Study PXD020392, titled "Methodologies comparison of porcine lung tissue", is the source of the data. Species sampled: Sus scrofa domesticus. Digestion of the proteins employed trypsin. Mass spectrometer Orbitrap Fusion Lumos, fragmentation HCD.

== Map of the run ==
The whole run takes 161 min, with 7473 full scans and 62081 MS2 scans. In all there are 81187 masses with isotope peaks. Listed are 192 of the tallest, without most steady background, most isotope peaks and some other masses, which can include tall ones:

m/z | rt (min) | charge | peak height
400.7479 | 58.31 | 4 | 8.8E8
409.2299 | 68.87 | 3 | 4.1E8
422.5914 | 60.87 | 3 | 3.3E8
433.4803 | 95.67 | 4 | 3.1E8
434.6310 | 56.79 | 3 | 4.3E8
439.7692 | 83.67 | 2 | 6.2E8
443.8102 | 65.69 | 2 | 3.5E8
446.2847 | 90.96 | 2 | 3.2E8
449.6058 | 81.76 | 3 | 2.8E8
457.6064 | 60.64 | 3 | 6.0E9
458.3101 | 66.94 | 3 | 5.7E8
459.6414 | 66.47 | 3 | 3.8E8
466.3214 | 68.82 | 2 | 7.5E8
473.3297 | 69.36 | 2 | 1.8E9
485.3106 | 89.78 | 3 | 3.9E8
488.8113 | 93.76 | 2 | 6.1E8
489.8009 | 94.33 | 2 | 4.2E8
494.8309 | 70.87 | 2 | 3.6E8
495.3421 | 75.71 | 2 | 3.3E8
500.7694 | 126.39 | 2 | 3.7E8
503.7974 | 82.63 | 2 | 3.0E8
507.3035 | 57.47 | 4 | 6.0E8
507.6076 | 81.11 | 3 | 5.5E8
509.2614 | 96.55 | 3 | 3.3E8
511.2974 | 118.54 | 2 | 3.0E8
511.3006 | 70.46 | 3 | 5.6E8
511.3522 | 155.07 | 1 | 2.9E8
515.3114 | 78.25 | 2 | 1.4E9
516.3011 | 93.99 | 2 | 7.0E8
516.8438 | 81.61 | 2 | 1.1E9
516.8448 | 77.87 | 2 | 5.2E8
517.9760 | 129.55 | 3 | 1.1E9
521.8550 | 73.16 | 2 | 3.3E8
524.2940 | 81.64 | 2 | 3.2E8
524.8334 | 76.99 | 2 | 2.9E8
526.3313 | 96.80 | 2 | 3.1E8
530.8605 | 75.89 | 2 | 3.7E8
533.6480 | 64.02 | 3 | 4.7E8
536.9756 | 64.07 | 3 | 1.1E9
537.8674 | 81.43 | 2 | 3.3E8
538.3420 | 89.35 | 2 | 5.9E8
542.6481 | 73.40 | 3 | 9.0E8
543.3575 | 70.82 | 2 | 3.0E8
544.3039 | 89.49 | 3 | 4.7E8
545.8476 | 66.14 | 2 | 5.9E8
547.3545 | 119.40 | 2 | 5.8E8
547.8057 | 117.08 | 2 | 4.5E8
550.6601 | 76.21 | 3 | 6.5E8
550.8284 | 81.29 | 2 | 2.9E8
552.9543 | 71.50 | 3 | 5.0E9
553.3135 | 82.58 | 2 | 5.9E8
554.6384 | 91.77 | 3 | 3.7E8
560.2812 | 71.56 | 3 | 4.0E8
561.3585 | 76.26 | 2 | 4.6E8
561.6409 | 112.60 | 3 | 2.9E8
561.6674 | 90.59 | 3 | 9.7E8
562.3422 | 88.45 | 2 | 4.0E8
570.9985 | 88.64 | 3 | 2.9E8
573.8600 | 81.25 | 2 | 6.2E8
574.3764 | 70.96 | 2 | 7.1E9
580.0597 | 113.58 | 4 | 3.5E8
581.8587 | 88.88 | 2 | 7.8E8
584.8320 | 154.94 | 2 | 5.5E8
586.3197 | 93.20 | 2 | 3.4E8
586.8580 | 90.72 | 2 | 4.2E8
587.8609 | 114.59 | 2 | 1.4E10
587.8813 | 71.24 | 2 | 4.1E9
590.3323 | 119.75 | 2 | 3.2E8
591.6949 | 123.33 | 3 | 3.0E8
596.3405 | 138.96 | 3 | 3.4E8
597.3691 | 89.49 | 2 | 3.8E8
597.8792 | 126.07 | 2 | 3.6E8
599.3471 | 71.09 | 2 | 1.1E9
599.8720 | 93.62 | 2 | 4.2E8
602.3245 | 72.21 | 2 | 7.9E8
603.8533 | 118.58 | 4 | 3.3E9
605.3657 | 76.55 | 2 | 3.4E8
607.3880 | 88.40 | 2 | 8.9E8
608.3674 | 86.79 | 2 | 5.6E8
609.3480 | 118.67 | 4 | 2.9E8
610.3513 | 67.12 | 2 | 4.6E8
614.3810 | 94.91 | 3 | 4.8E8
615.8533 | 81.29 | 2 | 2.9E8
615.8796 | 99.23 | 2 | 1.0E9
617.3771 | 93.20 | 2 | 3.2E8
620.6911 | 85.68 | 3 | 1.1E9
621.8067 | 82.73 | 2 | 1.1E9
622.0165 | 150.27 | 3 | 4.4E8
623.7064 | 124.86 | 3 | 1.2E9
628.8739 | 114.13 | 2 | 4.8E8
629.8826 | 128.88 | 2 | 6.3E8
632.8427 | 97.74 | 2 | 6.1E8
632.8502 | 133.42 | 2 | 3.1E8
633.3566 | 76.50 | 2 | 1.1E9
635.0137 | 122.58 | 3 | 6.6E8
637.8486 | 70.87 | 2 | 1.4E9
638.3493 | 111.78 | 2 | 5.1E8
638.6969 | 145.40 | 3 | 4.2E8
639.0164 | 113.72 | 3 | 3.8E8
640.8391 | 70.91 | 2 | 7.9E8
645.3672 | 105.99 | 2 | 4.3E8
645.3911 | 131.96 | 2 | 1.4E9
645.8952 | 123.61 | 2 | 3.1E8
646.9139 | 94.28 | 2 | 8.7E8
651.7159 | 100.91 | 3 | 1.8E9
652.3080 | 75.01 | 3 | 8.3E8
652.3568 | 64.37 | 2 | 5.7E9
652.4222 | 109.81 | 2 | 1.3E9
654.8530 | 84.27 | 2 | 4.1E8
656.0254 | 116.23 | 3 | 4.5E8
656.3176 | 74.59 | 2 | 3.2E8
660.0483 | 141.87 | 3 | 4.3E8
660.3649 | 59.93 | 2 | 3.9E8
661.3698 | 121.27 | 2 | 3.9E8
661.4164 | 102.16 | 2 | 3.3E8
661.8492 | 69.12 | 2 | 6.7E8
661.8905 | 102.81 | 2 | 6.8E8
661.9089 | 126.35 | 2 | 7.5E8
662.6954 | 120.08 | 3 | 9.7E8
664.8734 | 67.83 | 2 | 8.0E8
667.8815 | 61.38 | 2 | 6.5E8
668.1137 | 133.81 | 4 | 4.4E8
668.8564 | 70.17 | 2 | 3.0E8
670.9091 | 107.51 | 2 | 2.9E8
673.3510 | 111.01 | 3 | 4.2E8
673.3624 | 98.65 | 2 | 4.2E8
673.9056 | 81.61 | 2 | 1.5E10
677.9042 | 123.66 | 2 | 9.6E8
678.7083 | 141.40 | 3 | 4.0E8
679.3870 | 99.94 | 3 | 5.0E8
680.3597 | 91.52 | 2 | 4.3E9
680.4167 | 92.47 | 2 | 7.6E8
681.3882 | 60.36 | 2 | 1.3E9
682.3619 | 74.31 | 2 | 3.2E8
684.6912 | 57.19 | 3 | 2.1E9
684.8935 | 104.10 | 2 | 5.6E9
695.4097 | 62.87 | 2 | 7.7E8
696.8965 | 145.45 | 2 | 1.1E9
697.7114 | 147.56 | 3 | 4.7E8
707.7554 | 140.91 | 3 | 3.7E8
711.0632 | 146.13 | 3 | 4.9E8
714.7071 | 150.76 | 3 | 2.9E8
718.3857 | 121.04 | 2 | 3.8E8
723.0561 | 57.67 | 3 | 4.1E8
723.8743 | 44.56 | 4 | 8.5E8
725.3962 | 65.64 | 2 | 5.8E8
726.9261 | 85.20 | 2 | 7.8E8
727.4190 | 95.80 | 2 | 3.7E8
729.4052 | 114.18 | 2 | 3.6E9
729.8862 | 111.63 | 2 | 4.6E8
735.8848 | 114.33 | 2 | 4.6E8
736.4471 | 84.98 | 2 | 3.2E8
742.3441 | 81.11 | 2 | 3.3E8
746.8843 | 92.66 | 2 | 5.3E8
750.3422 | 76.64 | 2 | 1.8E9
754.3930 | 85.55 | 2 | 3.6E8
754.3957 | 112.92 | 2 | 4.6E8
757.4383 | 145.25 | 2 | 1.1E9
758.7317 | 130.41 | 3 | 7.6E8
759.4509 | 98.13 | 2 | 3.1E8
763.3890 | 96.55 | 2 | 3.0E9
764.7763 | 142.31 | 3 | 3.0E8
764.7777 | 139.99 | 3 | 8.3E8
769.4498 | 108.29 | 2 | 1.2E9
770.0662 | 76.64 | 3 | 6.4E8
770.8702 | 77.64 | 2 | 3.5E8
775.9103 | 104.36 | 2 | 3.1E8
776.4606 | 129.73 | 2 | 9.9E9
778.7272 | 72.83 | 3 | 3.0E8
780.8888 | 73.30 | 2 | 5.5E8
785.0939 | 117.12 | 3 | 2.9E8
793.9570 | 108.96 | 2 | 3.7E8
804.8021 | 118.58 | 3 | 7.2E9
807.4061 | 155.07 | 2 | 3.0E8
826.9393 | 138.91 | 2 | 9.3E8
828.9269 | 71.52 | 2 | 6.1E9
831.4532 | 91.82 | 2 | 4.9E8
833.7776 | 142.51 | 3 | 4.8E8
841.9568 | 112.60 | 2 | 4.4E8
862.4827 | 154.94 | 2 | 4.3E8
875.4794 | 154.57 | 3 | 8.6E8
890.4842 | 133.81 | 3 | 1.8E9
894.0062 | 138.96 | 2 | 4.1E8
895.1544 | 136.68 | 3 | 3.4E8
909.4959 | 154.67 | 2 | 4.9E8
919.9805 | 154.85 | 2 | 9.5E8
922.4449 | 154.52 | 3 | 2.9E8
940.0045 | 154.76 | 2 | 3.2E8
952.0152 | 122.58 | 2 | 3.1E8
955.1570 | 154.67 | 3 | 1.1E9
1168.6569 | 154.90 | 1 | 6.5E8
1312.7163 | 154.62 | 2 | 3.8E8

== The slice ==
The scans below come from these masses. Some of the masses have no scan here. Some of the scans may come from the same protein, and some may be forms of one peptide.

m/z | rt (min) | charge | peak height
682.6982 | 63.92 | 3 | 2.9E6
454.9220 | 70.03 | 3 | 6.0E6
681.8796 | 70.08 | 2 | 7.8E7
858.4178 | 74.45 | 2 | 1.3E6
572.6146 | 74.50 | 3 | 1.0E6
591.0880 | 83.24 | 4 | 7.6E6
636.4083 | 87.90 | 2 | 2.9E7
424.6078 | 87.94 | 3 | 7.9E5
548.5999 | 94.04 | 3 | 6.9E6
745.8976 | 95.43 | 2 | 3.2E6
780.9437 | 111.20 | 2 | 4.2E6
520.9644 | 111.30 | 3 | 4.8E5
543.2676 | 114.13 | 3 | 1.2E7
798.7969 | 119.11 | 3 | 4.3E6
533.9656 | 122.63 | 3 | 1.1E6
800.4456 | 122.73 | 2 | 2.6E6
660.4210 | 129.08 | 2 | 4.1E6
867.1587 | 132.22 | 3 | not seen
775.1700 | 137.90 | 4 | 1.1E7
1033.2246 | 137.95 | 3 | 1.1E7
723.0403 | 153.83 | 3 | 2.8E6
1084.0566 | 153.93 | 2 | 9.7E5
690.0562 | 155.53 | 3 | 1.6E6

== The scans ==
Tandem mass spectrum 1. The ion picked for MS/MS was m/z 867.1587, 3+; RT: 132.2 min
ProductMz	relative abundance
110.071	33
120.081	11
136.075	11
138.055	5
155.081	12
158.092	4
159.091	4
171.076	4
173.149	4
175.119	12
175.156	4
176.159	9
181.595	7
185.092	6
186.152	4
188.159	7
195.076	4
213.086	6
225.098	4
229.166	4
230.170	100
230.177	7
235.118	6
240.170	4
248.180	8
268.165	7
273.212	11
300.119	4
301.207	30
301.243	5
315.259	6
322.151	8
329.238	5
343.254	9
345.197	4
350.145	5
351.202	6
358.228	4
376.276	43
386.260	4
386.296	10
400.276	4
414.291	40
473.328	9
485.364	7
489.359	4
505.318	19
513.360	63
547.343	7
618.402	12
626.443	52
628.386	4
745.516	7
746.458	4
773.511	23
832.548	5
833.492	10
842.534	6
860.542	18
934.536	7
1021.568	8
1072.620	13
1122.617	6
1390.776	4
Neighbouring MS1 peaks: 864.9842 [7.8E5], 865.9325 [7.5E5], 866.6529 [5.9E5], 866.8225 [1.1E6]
Candidate peptides:
1) (tmt)-AIVLFSPDHPGLTSTSQIEK(tmt) isolated at M+1 - secure
From: Nuclear receptor subfamily 2 group C member 2 (NR2C2, A0A8D1VPC7)
Interpreted peaks:
- 110.07: imm H
- 120.08: imm F
- 155.08: int PG
- 185.09: int SP
- 213.09: int PD
- 230.17: tag ion
- 235.12: int HP
- 268.17: int PGL
- 273.21: a1
- 300.12: int SPD
- 301.21: b1
- 350.15: int PDH
- 376.28: y1
- 386.30: a2
- 414.29: b2
- 485.36: a3
- 505.32: y2
- 513.36: b3
- 618.40: y3
- 626.44: b4
- 745.52: a5
- 746.46: y4
- 773.51: b5
- 832.55: a6
- 833.49: y5
- 842.53: b6-18
- 860.54: b6
- 934.54: y6
- 1021.57: y7
- 1072.62: b8
- 1122.62: y8

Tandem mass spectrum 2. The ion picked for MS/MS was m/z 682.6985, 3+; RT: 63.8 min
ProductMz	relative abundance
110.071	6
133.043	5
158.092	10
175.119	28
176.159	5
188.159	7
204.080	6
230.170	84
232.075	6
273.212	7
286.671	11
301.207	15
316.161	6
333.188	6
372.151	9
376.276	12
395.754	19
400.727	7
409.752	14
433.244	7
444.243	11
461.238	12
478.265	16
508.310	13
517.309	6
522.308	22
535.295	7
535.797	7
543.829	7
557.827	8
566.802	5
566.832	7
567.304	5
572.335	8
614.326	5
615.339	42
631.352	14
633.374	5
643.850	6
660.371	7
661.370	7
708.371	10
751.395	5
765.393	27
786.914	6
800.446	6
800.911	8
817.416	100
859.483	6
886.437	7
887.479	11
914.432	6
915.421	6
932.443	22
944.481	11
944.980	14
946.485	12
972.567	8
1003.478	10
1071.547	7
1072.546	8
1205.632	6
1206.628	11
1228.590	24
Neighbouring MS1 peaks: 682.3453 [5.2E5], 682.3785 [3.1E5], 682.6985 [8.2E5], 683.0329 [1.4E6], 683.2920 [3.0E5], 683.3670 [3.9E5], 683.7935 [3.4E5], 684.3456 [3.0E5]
Candidate peptides:
1) (tmt)-AC(cam)K(tmt)PQAN(deam)GENAISAR - secure
From: Phospholipase B-like (A0A8D1YKH7)
Interpreted peaks:
- 133.04: imm C(cam)
- 158.09: y1-17
- 175.12: y1
- 230.17: tag ion
- 273.21: a1
- 301.21: b1
- 316.16: y3-17
- 333.19: y3
- 372.15: int QAN(deam)G
- 409.75: b3(2+)
- 433.24: a2
- 461.24: b2
- 517.31: y5
- 522.31: b5(2+)
- 557.83: b6(2+)
- 614.33: y6-17
- 615.34: b7(2+)
- 631.35: y6
- 643.85: b8(2+)
- 708.37: b9(2+)
- 765.39: b10(2+)
- 800.91: b11(2+)
- 817.42: y8
- 914.43: y9-18
- 915.42: y9-17
- 932.44: y9
- 1003.48: y10
- 1228.59: y12

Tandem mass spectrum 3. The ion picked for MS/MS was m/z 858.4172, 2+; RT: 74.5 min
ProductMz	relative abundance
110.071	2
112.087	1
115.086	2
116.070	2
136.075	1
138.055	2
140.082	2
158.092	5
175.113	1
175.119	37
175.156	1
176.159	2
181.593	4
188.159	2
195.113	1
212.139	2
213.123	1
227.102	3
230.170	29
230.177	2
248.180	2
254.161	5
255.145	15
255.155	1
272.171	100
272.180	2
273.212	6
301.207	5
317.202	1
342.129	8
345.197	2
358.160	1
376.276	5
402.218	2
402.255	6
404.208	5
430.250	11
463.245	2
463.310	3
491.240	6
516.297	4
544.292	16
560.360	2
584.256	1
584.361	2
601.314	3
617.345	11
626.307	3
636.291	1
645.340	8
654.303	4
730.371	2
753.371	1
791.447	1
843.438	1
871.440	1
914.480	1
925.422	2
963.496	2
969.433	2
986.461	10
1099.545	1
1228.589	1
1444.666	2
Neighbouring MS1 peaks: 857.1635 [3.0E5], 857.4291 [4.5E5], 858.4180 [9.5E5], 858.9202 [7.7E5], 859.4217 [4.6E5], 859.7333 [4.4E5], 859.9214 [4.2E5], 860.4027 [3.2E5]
Candidate peptides:
1) (tmt)-AENTPEDLETDPR - secure
From: Ras-related protein Rab-44 (A0A8D1UZZ9)
Interpreted peaks:
- 112.09: imm R-17
- 158.09: y1-17
- 175.12: y1
- 227.10: int PE
- 230.17: tag ion
- 254.16: y2-18
- 255.15: y2-17
- 272.17: y2
- 273.21: a1
- 301.21: b1
- 342.13: int PED
- 358.16: int EDL
- 402.26: a2
- 430.25: b2
- 516.30: a3
- 544.29: b3
- 584.26: int PEDLE
- 617.35: a4
- 645.34: b4
- 730.37: y6
- 843.44: a6
- 871.44: b6
- 969.43: b7-17
- 986.46: b7
- 1099.55: b8
- 1228.59: b9
- 1444.67: b11

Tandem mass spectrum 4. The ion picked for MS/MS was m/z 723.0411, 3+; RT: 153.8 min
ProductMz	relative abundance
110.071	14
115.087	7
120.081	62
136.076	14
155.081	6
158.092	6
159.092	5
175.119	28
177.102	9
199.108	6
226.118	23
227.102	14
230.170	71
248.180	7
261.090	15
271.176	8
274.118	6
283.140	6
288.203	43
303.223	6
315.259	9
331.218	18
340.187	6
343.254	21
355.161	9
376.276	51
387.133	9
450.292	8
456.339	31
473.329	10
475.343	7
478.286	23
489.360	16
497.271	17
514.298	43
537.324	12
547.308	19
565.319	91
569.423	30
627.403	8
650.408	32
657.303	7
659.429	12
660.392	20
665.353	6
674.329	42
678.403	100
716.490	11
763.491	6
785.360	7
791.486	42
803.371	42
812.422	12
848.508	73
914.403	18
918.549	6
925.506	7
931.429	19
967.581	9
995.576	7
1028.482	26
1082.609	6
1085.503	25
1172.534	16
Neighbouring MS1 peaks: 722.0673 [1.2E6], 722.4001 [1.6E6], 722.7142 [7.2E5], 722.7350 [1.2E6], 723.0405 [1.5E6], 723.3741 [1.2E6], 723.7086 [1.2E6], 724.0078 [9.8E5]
Candidate peptides:
1) (tmt)-TFSLLGFSGPQEC(cam)PELR - secure
From: Neurobeachin like 1 (A0A4X1V4K3)
Interpreted peaks:
- 120.08: imm F
- 155.08: int GP
- 158.09: y1-17
- 175.12: y1
- 199.11: int PE-28
- 226.12: int PQ
- 227.10: int PE
- 230.17: tag ion
- 271.18: y2-17
- 283.14: int GPQ
- 288.20: y2
- 303.22: a1
- 331.22: b1
- 340.19: int PEL
- 355.16: int PQE
- 387.13: int EC(cam)P
- 450.29: a2
- 478.29: b2
- 497.27: y4-17
- 514.30: y4
- 537.32: a3
- 547.31: b3-18
- 565.32: b3
- 650.41: a4
- 657.30: y5-17
- 660.39: b4-18
- 674.33: y5
- 678.40: b4
- 763.49: a5
- 785.36: y6-18
- 791.49: b5
- 803.37: y6
- 848.51: b6
- 914.40: y7-17
- 931.43: y7
- 967.58: a7
- 995.58: b7
- 1028.48: y8
- 1082.61: b8
- 1085.50: y9
- 1172.53: y10

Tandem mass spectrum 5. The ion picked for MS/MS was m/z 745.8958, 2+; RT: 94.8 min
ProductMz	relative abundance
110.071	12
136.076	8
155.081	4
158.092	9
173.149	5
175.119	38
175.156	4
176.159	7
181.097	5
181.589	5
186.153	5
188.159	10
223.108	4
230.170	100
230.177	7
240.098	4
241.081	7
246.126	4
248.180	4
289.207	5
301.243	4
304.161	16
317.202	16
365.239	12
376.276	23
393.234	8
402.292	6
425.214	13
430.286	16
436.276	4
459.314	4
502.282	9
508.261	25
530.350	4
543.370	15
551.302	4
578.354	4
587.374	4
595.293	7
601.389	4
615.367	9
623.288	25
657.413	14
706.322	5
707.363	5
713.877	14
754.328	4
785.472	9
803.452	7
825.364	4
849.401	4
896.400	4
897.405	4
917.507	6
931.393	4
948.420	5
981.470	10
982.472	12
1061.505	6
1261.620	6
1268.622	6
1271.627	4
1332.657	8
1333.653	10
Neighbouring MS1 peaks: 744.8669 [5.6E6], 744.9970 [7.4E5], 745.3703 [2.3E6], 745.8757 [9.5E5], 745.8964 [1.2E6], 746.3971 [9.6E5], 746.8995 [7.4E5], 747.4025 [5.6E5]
Candidate peptides:
1) (tmt)-SLLNQC(cam)IEER - secure
From: Target of EGR1 protein 1 (A0A8D0SVP2)
Interpreted peaks:
- 158.09: y1-17
- 175.12: y1
- 230.17: tag ion
- 289.21: a1
- 304.16: y2
- 317.20: b1
- 402.29: a2
- 430.29: b2
- 543.37: b3
- 657.41: b4
- 706.32: y5
- 785.47: b5
- 931.39: y7-17
- 948.42: y7
- 1061.51: y8

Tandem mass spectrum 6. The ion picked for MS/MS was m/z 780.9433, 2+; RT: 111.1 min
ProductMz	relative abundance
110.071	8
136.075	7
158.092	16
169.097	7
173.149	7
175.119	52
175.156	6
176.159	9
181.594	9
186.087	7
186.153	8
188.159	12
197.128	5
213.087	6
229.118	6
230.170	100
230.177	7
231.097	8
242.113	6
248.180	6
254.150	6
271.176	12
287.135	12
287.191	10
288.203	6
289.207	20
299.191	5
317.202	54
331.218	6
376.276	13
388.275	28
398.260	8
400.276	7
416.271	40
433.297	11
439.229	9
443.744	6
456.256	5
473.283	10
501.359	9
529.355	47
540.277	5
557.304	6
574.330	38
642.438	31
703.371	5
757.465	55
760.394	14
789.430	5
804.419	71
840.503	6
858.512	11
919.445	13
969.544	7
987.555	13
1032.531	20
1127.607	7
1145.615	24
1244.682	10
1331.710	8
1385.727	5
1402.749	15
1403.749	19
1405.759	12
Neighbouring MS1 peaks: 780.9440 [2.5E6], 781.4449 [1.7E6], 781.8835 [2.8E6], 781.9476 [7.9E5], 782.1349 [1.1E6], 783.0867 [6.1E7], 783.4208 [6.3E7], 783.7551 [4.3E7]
Candidate peptides:
1) (tmt)-SVLLDTETGQLR - secure
From: Phospholipase B-like (A0A8D1YKH7)
Interpreted peaks:
- 158.09: y1-17
- 175.12: y1
- 186.09: int GQ
- 213.09: int TE-18
- 229.12: int LD
- 230.17: tag ion
- 231.10: int TE
- 271.18: y2-17
- 287.14: int TGQ
- 288.20: y2
- 289.21: a1
- 317.20: b1
- 388.28: a2
- 398.26: b2-18
- 416.27: b2
- 456.26: y4-17
- 473.28: y4
- 501.36: a3
- 529.36: b3
- 557.30: y5-17
- 574.33: y5
- 642.44: b4
- 703.37: y6
- 757.47: b5
- 804.42: y7
- 840.50: b6-18
- 858.51: b6
- 919.45: y8
- 969.54: b7-18
- 987.56: b7
- 1032.53: y9
- 1127.61: b9-18
- 1145.62: b9
- 1244.68: y11

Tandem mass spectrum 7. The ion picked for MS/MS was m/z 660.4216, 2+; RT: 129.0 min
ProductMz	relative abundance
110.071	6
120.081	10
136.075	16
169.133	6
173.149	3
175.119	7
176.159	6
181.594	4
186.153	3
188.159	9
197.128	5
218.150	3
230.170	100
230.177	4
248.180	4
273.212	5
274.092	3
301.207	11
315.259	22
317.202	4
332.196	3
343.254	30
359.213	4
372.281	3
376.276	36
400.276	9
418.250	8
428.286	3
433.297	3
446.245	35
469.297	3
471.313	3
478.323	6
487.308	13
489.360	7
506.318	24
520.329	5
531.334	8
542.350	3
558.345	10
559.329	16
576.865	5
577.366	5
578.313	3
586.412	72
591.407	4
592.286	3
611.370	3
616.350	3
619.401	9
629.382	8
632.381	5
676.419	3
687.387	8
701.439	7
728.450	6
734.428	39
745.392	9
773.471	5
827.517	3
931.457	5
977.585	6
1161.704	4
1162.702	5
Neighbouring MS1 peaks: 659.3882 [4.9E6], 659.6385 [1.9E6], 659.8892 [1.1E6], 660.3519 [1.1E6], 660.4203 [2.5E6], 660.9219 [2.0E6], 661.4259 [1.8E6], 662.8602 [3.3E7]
Candidate peptides:
1) (tmt)-IYIDPLK(tmt) - secure
From: Procollagen-lysine,2-oxoglutarate 5-dioxygenase 2 (PLOD2, A0A8D0VID1)
Interpreted peaks:
- 136.08: imm Y
- 230.17: tag ion
- 315.26: a1
- 343.25: b1
- 376.28: y1
- 478.32: a2
- 489.36: y2
- 506.32: b2
- 586.41: y3
- 591.41: a3
- 619.40: b3
- 701.44: y4
- 734.43: b4
- 977.59: y6

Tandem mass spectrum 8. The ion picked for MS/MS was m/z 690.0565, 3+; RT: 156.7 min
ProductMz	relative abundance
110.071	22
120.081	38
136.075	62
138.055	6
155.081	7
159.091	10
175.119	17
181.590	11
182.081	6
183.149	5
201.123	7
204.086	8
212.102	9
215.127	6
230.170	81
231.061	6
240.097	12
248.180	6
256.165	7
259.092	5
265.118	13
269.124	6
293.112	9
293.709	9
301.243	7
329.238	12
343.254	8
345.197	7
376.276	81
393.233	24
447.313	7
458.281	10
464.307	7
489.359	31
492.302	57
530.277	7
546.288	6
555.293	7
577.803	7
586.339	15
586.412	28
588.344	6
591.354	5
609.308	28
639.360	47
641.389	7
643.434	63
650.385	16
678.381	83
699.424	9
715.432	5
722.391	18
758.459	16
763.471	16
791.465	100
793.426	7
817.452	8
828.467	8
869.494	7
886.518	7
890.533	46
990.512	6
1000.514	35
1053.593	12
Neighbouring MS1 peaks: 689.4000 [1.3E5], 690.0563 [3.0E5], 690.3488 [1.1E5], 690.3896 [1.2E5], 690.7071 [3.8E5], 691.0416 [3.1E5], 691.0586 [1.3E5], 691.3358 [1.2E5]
Candidate peptides:
1) (tmt)-YVWLVYEQDGPLK(tmt) - secure
From: Phosphatidylethanolamine-binding protein 1 (PEBP1, A0A8D1IYQ4)
Interpreted peaks:
- 136.08: imm Y
- 155.08: int GP
- 159.09: imm W
- 230.17: tag ion
- 265.12: int YE-28
- 293.11: int YE
- 293.71: y3(2+)
- 376.28: y1
- 393.23: b1
- 464.31: a2
- 489.36: y2
- 492.30: b2
- 586.41: y3
- 643.43: y4
- 650.39: a3
- 678.38: b3
- 758.46: y5
- 763.47: a4
- 791.47: b4
- 869.49: y6-17
- 886.52: y6
- 890.53: b5
- 1053.59: b6

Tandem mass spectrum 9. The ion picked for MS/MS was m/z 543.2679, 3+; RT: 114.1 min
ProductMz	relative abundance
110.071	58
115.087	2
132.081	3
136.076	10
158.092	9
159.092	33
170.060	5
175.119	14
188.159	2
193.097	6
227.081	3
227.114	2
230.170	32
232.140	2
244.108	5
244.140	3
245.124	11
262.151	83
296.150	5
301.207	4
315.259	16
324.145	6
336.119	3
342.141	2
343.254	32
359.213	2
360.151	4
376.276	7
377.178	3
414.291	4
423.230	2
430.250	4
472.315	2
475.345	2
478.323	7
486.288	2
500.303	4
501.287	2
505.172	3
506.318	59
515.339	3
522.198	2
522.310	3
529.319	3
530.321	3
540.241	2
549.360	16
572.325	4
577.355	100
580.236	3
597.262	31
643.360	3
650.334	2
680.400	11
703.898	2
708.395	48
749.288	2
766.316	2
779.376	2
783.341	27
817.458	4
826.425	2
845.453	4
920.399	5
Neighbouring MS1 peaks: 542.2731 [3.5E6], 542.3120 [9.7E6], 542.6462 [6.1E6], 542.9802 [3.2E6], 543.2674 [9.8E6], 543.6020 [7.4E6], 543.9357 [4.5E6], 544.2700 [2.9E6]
Candidate peptides:
1) (tmt)-IYAMHWGYDSR - secure
From: G protein subunit beta 4 (GNB4, A0A8D0P4X9)
Interpreted peaks:
- 110.07: imm H
- 136.08: imm Y
- 158.09: y1-17
- 159.09: imm W
- 175.12: y1
- 230.17: tag ion
- 244.11: int WG
- 244.14: y2-18
- 245.12: y2-17
- 262.15: y2
- 296.15: int HW-28
- 315.26: a1
- 324.15: int HW
- 336.12: int GYD
- 343.25: b1
- 360.15: y3-17
- 377.18: y3
- 423.23: b5(2+)
- 478.32: a2
- 506.32: b2
- 522.20: int WGYD
- 540.24: y4
- 549.36: a3
- 577.36: b3
- 580.24: y5-17
- 597.26: y5
- 680.40: a4
- 708.40: b4
- 766.32: y6-17
- 783.34: y6
- 817.46: a5
- 845.45: b5
- 920.40: y7

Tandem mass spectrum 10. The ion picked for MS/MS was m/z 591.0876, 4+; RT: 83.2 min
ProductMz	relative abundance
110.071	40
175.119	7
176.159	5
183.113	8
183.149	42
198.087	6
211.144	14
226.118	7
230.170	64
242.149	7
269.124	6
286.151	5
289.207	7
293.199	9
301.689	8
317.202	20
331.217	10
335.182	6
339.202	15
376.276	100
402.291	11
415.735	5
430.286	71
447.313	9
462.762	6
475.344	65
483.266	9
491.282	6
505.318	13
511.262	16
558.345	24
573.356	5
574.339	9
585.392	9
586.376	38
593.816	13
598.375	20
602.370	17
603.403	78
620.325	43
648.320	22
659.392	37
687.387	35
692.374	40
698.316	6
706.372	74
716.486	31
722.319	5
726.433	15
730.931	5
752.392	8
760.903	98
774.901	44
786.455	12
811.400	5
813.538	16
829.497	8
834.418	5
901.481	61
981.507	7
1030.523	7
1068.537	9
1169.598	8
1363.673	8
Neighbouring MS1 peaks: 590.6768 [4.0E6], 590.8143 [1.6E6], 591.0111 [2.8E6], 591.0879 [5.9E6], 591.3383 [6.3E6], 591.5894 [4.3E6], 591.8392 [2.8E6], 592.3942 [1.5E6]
Candidate peptides:
1) (tmt)-SLQEVDERPQHPLQVK(tmt) - secure
From: Phosphatidylethanolamine-binding protein 1 (PEBP1, A0A8D1IYQ4)
Interpreted peaks:
- 110.07: imm H
- 183.15: int PL-28
- 211.14: int PL
- 226.12: int PQ
- 230.17: tag ion
- 242.15: int LQ
- 286.15: int ER
- 289.21: a1
- 317.20: b1
- 339.20: int PLQ
- 376.28: y1
- 402.29: a2
- 430.29: b2
- 475.34: y2
- 511.26: int ERPQ
- 558.35: b3
- 585.39: y3-18
- 586.38: y3-17
- 593.82: b8(2+)
- 603.40: y3
- 659.39: a4
- 687.39: b4
- 706.37: b10(2+)
- 716.49: y4
- 730.93: y10(2+)
- 774.90: b11(2+)
- 786.46: b5
- 813.54: y5
- 901.48: b6
- 1030.52: b7
- 1169.60: b8-17

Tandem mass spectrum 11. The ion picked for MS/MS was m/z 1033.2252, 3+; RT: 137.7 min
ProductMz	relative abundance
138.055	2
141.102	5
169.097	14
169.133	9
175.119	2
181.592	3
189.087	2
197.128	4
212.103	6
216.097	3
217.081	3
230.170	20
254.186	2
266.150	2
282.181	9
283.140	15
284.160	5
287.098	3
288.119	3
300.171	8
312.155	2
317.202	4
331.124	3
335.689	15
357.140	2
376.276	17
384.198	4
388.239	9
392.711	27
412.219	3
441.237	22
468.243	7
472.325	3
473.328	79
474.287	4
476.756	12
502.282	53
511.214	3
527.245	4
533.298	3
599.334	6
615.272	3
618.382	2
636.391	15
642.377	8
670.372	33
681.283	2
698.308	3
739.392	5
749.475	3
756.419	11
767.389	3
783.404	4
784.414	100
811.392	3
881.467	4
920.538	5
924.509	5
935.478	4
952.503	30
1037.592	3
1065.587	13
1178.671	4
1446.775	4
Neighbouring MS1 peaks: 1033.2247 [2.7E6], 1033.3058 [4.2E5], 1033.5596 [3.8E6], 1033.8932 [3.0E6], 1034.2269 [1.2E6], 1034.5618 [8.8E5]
Candidate peptides:
1) (tmt)-SANPANPAILSEASVPVSQDGNLYPK(tmt) - secure
From: Syndecan binding protein (SDCBP, A0A8D1PT18)
Interpreted peaks:
- 141.10: int PA-28
- 169.10: int PA
- 169.13: int VP-28
- 189.09: int SE-28
- 197.13: int VP
- 212.10: int NP
- 216.10: int SQ
- 217.08: int SE
- 230.17: tag ion
- 266.15: int SVP-18
- 282.18: int PAI
- 283.14: int ANP
- 284.16: int SVP
- 287.10: int DGN
- 288.12: int SEA
- 317.20: b1
- 331.12: int SQD
- 376.28: y1
- 388.24: b2
- 412.22: int PVSQ
- 473.33: y2
- 474.29: a3
- 502.28: b3
- 527.25: int PVSQD
- 599.33: b4
- 618.38: y3-18
- 636.39: y3
- 642.38: a5
- 670.37: b5
- 749.48: y4
- 756.42: a6
- 767.39: b6-17
- 784.41: b6
- 881.47: b7
- 920.54: y6
- 924.51: a8
- 935.48: b8-17
- 952.50: b8
- 1037.59: a9
- 1065.59: b9
- 1178.67: b10
- 1446.78: y11

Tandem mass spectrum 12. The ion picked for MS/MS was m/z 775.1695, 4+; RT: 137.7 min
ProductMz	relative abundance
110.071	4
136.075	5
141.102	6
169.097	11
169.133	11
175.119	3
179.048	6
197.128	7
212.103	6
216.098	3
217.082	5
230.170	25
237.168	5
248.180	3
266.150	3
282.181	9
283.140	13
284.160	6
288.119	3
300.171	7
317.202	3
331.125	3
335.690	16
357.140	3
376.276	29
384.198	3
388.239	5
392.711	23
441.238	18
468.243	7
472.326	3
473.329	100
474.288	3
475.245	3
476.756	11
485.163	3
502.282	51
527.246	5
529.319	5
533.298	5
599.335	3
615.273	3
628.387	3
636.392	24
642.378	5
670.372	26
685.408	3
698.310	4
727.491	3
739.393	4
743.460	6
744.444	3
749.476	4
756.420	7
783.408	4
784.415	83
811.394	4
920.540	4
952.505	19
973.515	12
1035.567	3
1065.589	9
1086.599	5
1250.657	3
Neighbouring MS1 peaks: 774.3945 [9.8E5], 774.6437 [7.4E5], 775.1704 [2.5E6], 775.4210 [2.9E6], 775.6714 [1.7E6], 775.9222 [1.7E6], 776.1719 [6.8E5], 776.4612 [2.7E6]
The same neutral mass as scan 11, in a different charge state and at about the same time. Recurring here: that scan's b6, b8, b9, y1, y2, y3, y4 and y6.
Candidate peptides:
1) (tmt)-SANPANPAILSEASVPVSQDGNLYPK(tmt) - secure
From: Syndecan binding protein (SDCBP, A0A8D1PT18)
Interpreted peaks:
- 136.08: imm Y
- 141.10: int PA-28
- 169.10: int PA
- 169.13: int VP-28
- 197.13: int VP
- 212.10: int NP
- 216.10: int SQ
- 217.08: int SE
- 230.17: tag ion
- 237.17: y2(2+)
- 266.15: int SVP-18
- 282.18: int PAI
- 283.14: int ANP
- 284.16: int SVP
- 288.12: int SEA
- 317.20: b1
- 331.13: int SQD
- 376.28: y1
- 388.24: b2
- 473.33: y2
- 474.29: a3
- 502.28: b3
- 527.25: int PVSQD
- 599.34: b4
- 636.39: y3
- 642.38: a5
- 670.37: b5
- 749.48: y4
- 756.42: a6
- 784.42: b6
- 920.54: y6
- 952.51: b8
- 1035.57: y7
- 1065.59: b9
- 1250.66: y9

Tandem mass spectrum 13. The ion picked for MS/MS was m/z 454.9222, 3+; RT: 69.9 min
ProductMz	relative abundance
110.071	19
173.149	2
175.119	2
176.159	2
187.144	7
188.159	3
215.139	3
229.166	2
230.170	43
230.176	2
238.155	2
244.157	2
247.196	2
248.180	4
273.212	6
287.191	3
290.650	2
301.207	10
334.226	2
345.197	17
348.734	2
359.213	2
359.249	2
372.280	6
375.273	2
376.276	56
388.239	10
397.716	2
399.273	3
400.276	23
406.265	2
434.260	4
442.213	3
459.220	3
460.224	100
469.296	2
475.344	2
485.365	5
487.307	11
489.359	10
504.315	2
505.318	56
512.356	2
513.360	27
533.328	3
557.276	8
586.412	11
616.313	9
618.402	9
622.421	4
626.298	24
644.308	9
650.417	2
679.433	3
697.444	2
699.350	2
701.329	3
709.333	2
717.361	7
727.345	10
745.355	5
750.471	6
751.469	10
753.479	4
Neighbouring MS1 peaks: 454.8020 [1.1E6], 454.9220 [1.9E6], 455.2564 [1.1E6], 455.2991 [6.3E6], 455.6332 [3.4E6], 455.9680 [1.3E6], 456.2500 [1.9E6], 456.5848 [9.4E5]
Candidate peptides:
1) (tmt)-DDPSTIEK(tmt) - secure
From: Cell division control protein 42 homolog (CDC42, Q007T2)
Interpreted peaks:
- 187.14: int TI-28
- 215.14: int TI
- 230.17: tag ion
- 244.16: y2-18(2+)
- 345.20: b1
- 359.25: y1-17
- 376.28: y1
- 442.21: b2-18
- 460.22: b2
- 487.31: y2-18
- 505.32: y2
- 557.28: b3
- 616.31: a4
- 618.40: y3
- 626.30: b4-18
- 644.31: b4
- 717.36: a5
- 727.35: b5-18
- 745.36: b5

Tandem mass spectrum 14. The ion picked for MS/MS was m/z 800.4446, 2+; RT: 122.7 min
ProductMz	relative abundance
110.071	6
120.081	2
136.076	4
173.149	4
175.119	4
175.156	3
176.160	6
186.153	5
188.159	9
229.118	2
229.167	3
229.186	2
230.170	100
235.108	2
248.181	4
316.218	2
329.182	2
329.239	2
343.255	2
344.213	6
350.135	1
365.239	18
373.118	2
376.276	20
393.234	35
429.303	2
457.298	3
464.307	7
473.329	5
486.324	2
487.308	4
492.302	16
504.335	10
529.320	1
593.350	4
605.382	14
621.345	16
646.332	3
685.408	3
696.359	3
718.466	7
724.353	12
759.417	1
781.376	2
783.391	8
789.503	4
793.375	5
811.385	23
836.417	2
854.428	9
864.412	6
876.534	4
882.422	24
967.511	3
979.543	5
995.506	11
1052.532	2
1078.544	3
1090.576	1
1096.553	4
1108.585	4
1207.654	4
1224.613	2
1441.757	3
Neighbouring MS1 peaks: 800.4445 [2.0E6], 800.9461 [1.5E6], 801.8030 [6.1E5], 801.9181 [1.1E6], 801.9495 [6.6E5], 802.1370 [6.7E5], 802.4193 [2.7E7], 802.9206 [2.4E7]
Candidate peptides:
1) (tmt)-YVECSALTQK(tmt) - secure
From: Cell division control protein 42 homolog (CDC42, Q007T2)
Interpreted peaks:
- 136.08: imm Y
- 229.12: int VE
- 230.17: tag ion
- 365.24: a1
- 376.28: y1
- 393.23: b1
- 464.31: a2
- 486.32: y2-18
- 487.31: y2-17
- 492.30: b2
- 504.34: y2
- 593.35: a3
- 605.38: y3
- 621.35: b3
- 696.36: a4
- 718.47: y4
- 724.35: b4
- 783.39: a5
- 789.50: y5
- 793.38: b5-18
- 811.39: b5
- 854.43: a6
- 864.41: b6-18
- 876.53: y6
- 882.42: b6
- 967.51: a7
- 979.54: y7
- 995.51: b7
- 1078.54: b8-18
- 1090.58: y8-18
- 1096.55: b8
- 1108.59: y8
- 1207.65: y9
- 1224.61: b9

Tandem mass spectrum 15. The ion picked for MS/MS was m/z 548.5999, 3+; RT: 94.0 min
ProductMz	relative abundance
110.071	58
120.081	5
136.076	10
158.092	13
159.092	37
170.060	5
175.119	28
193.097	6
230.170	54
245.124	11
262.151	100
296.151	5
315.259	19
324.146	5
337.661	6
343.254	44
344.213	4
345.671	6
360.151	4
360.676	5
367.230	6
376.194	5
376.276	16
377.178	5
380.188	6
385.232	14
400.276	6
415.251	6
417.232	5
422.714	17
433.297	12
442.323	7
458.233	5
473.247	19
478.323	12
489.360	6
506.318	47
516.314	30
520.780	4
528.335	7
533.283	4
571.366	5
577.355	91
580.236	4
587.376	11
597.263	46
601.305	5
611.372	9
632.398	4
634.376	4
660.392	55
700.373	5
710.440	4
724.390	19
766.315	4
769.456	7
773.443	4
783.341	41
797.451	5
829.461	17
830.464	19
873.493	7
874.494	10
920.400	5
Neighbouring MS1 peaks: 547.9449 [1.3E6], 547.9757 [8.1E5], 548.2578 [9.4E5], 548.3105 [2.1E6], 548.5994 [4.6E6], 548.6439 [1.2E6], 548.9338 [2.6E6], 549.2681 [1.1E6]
Against scan 9, this peptide measures about 16.00 Da heavier. Recurring here: that scan's b2, b3, y1, y2, y3, y5, y6 and y7. Shifted by that mass: scan 9's b4 to 724.39.
Candidate peptides:
1) (tmt)-IYAM(ox)HWGYDSR - secure
From: G protein subunit beta 4 (GNB4, A0A8D0P4X9)
Interpreted peaks:
- 110.07: imm H
- 136.08: imm Y
- 158.09: y1-17
- 159.09: imm W
- 175.12: y1
- 230.17: tag ion
- 245.12: y2-17
- 262.15: y2
- 296.15: int HW-28
- 315.26: a1
- 324.15: int HW
- 343.25: b1
- 360.15: y3-17
- 377.18: y3
- 478.32: a2
- 506.32: b2
- 577.36: b3
- 580.24: y5-17
- 597.26: y5
- 660.39: b4-64
- 724.39: b4
- 766.32: y6-17
- 783.34: y6
- 797.45: b5-64
- 920.40: y7

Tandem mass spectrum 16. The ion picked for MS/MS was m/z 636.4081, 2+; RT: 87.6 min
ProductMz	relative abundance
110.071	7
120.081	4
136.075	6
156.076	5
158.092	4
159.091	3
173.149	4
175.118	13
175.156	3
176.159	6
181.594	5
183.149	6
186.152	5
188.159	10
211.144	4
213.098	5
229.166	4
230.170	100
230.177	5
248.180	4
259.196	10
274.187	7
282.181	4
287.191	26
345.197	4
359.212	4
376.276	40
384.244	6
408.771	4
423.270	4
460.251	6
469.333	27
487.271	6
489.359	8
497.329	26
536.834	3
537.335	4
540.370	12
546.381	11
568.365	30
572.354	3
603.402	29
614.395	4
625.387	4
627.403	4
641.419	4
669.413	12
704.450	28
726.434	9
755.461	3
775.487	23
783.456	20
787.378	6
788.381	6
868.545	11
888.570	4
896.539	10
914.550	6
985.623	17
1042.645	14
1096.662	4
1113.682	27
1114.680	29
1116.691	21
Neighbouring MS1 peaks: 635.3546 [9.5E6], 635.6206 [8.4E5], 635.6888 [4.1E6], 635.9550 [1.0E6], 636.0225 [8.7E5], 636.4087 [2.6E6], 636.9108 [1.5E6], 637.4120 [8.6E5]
Candidate peptides:
1) (tmt)-GPLATGGIK(tmt) - secure
From: Translation machinery associated 7 homolog (A0A8D1ITG4)
Interpreted peaks:
- 183.15: int PL-28
- 211.14: int PL
- 230.17: tag ion
- 259.20: a1
- 282.18: int PLA
- 287.19: b1
- 376.28: y1
- 384.24: b2
- 469.33: a3
- 489.36: y2
- 497.33: b3
- 540.37: a4
- 546.38: y3
- 568.37: b4
- 603.40: y4
- 627.40: precursor-18(2+)
- 641.42: a5
- 669.41: b5
- 704.45: y5
- 726.43: b6
- 755.46: a7
- 775.49: y6
- 783.46: b7
- 868.55: a8
- 888.57: y7
- 896.54: b8
- 985.62: y8

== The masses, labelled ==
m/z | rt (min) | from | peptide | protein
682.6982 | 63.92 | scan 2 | (tmt)-AC(cam)K(tmt)PQAN(deam)GENAISAR | Phospholipase B-like (A0A8D1YKH7)
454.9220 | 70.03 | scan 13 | (tmt)-DDPSTIEK(tmt) | CDC42
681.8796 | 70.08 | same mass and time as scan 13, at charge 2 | (tmt)-DDPSTIEK(tmt) | CDC42
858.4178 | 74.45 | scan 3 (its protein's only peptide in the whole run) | (tmt)-AENTPEDLETDPR | Ras-related protein Rab-44 (A0A8D1UZZ9) (rests on one peptide)
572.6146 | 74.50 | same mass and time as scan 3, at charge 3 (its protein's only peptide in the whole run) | (tmt)-AENTPEDLETDPR | Ras-related protein Rab-44 (A0A8D1UZZ9) (rests on one peptide)
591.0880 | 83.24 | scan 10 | (tmt)-SLQEVDERPQHPLQVK(tmt) | PEBP1
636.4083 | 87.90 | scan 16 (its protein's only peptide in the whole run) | (tmt)-GPLATGGIK(tmt) | Translation machinery associated 7 homolog (A0A8D1ITG4) (rests on one peptide)
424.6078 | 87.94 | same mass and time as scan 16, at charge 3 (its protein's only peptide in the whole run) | (tmt)-GPLATGGIK(tmt) | Translation machinery associated 7 homolog (A0A8D1ITG4) (rests on one peptide)
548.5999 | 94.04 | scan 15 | (tmt)-IYAM(ox)HWGYDSR | GNB4
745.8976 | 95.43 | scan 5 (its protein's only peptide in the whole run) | (tmt)-SLLNQC(cam)IEER | Target of EGR1 protein 1 (A0A8D0SVP2) (rests on one peptide)
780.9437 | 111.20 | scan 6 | (tmt)-SVLLDTETGQLR | Phospholipase B-like (A0A8D1YKH7)
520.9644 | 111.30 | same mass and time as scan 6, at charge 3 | (tmt)-SVLLDTETGQLR | Phospholipase B-like (A0A8D1YKH7)
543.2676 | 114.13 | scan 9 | (tmt)-IYAMHWGYDSR | GNB4
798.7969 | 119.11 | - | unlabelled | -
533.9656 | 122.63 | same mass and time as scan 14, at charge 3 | (tmt)-YVECSALTQK(tmt) | CDC42
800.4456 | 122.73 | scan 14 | (tmt)-YVECSALTQK(tmt) | CDC42
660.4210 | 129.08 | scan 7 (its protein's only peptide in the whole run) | (tmt)-IYIDPLK(tmt) | PLOD2 (rests on one peptide)
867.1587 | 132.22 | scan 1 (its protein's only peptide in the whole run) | (tmt)-AIVLFSPDHPGLTSTSQIEK(tmt) isolated at M+1 | NR2C2 (rests on one peptide)
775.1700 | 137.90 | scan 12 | (tmt)-SANPANPAILSEASVPVSQDGNLYPK(tmt) | SDCBP
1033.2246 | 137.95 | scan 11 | (tmt)-SANPANPAILSEASVPVSQDGNLYPK(tmt) | SDCBP
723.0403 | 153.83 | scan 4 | (tmt)-TFSLLGFSGPQEC(cam)PELR | Neurobeachin like 1 (A0A4X1V4K3)
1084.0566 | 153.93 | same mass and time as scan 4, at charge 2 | (tmt)-TFSLLGFSGPQEC(cam)PELR | Neurobeachin like 1 (A0A4X1V4K3)
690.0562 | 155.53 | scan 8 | (tmt)-YVWLVYEQDGPLK(tmt) | PEBP1

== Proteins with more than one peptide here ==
- Scans 2 and 6: 2 peptides of Phospholipase B-like (A0A8D1YKH7). These scans cover residues 63-74 and 494-508 of its 595 residues.
- Scans 8 and 10: 2 peptides of Phosphatidylethanolamine-binding protein 1 (PEBP1, A0A8D1IYQ4). These scans cover residues 13-28 and 120-132 of its 187 residues.
- Scans 13 and 14: 2 peptides of Cell division control protein 42 homolog (CDC42, Q007T2). These scans cover residues 121-128 and 154-163 of its 191 residues.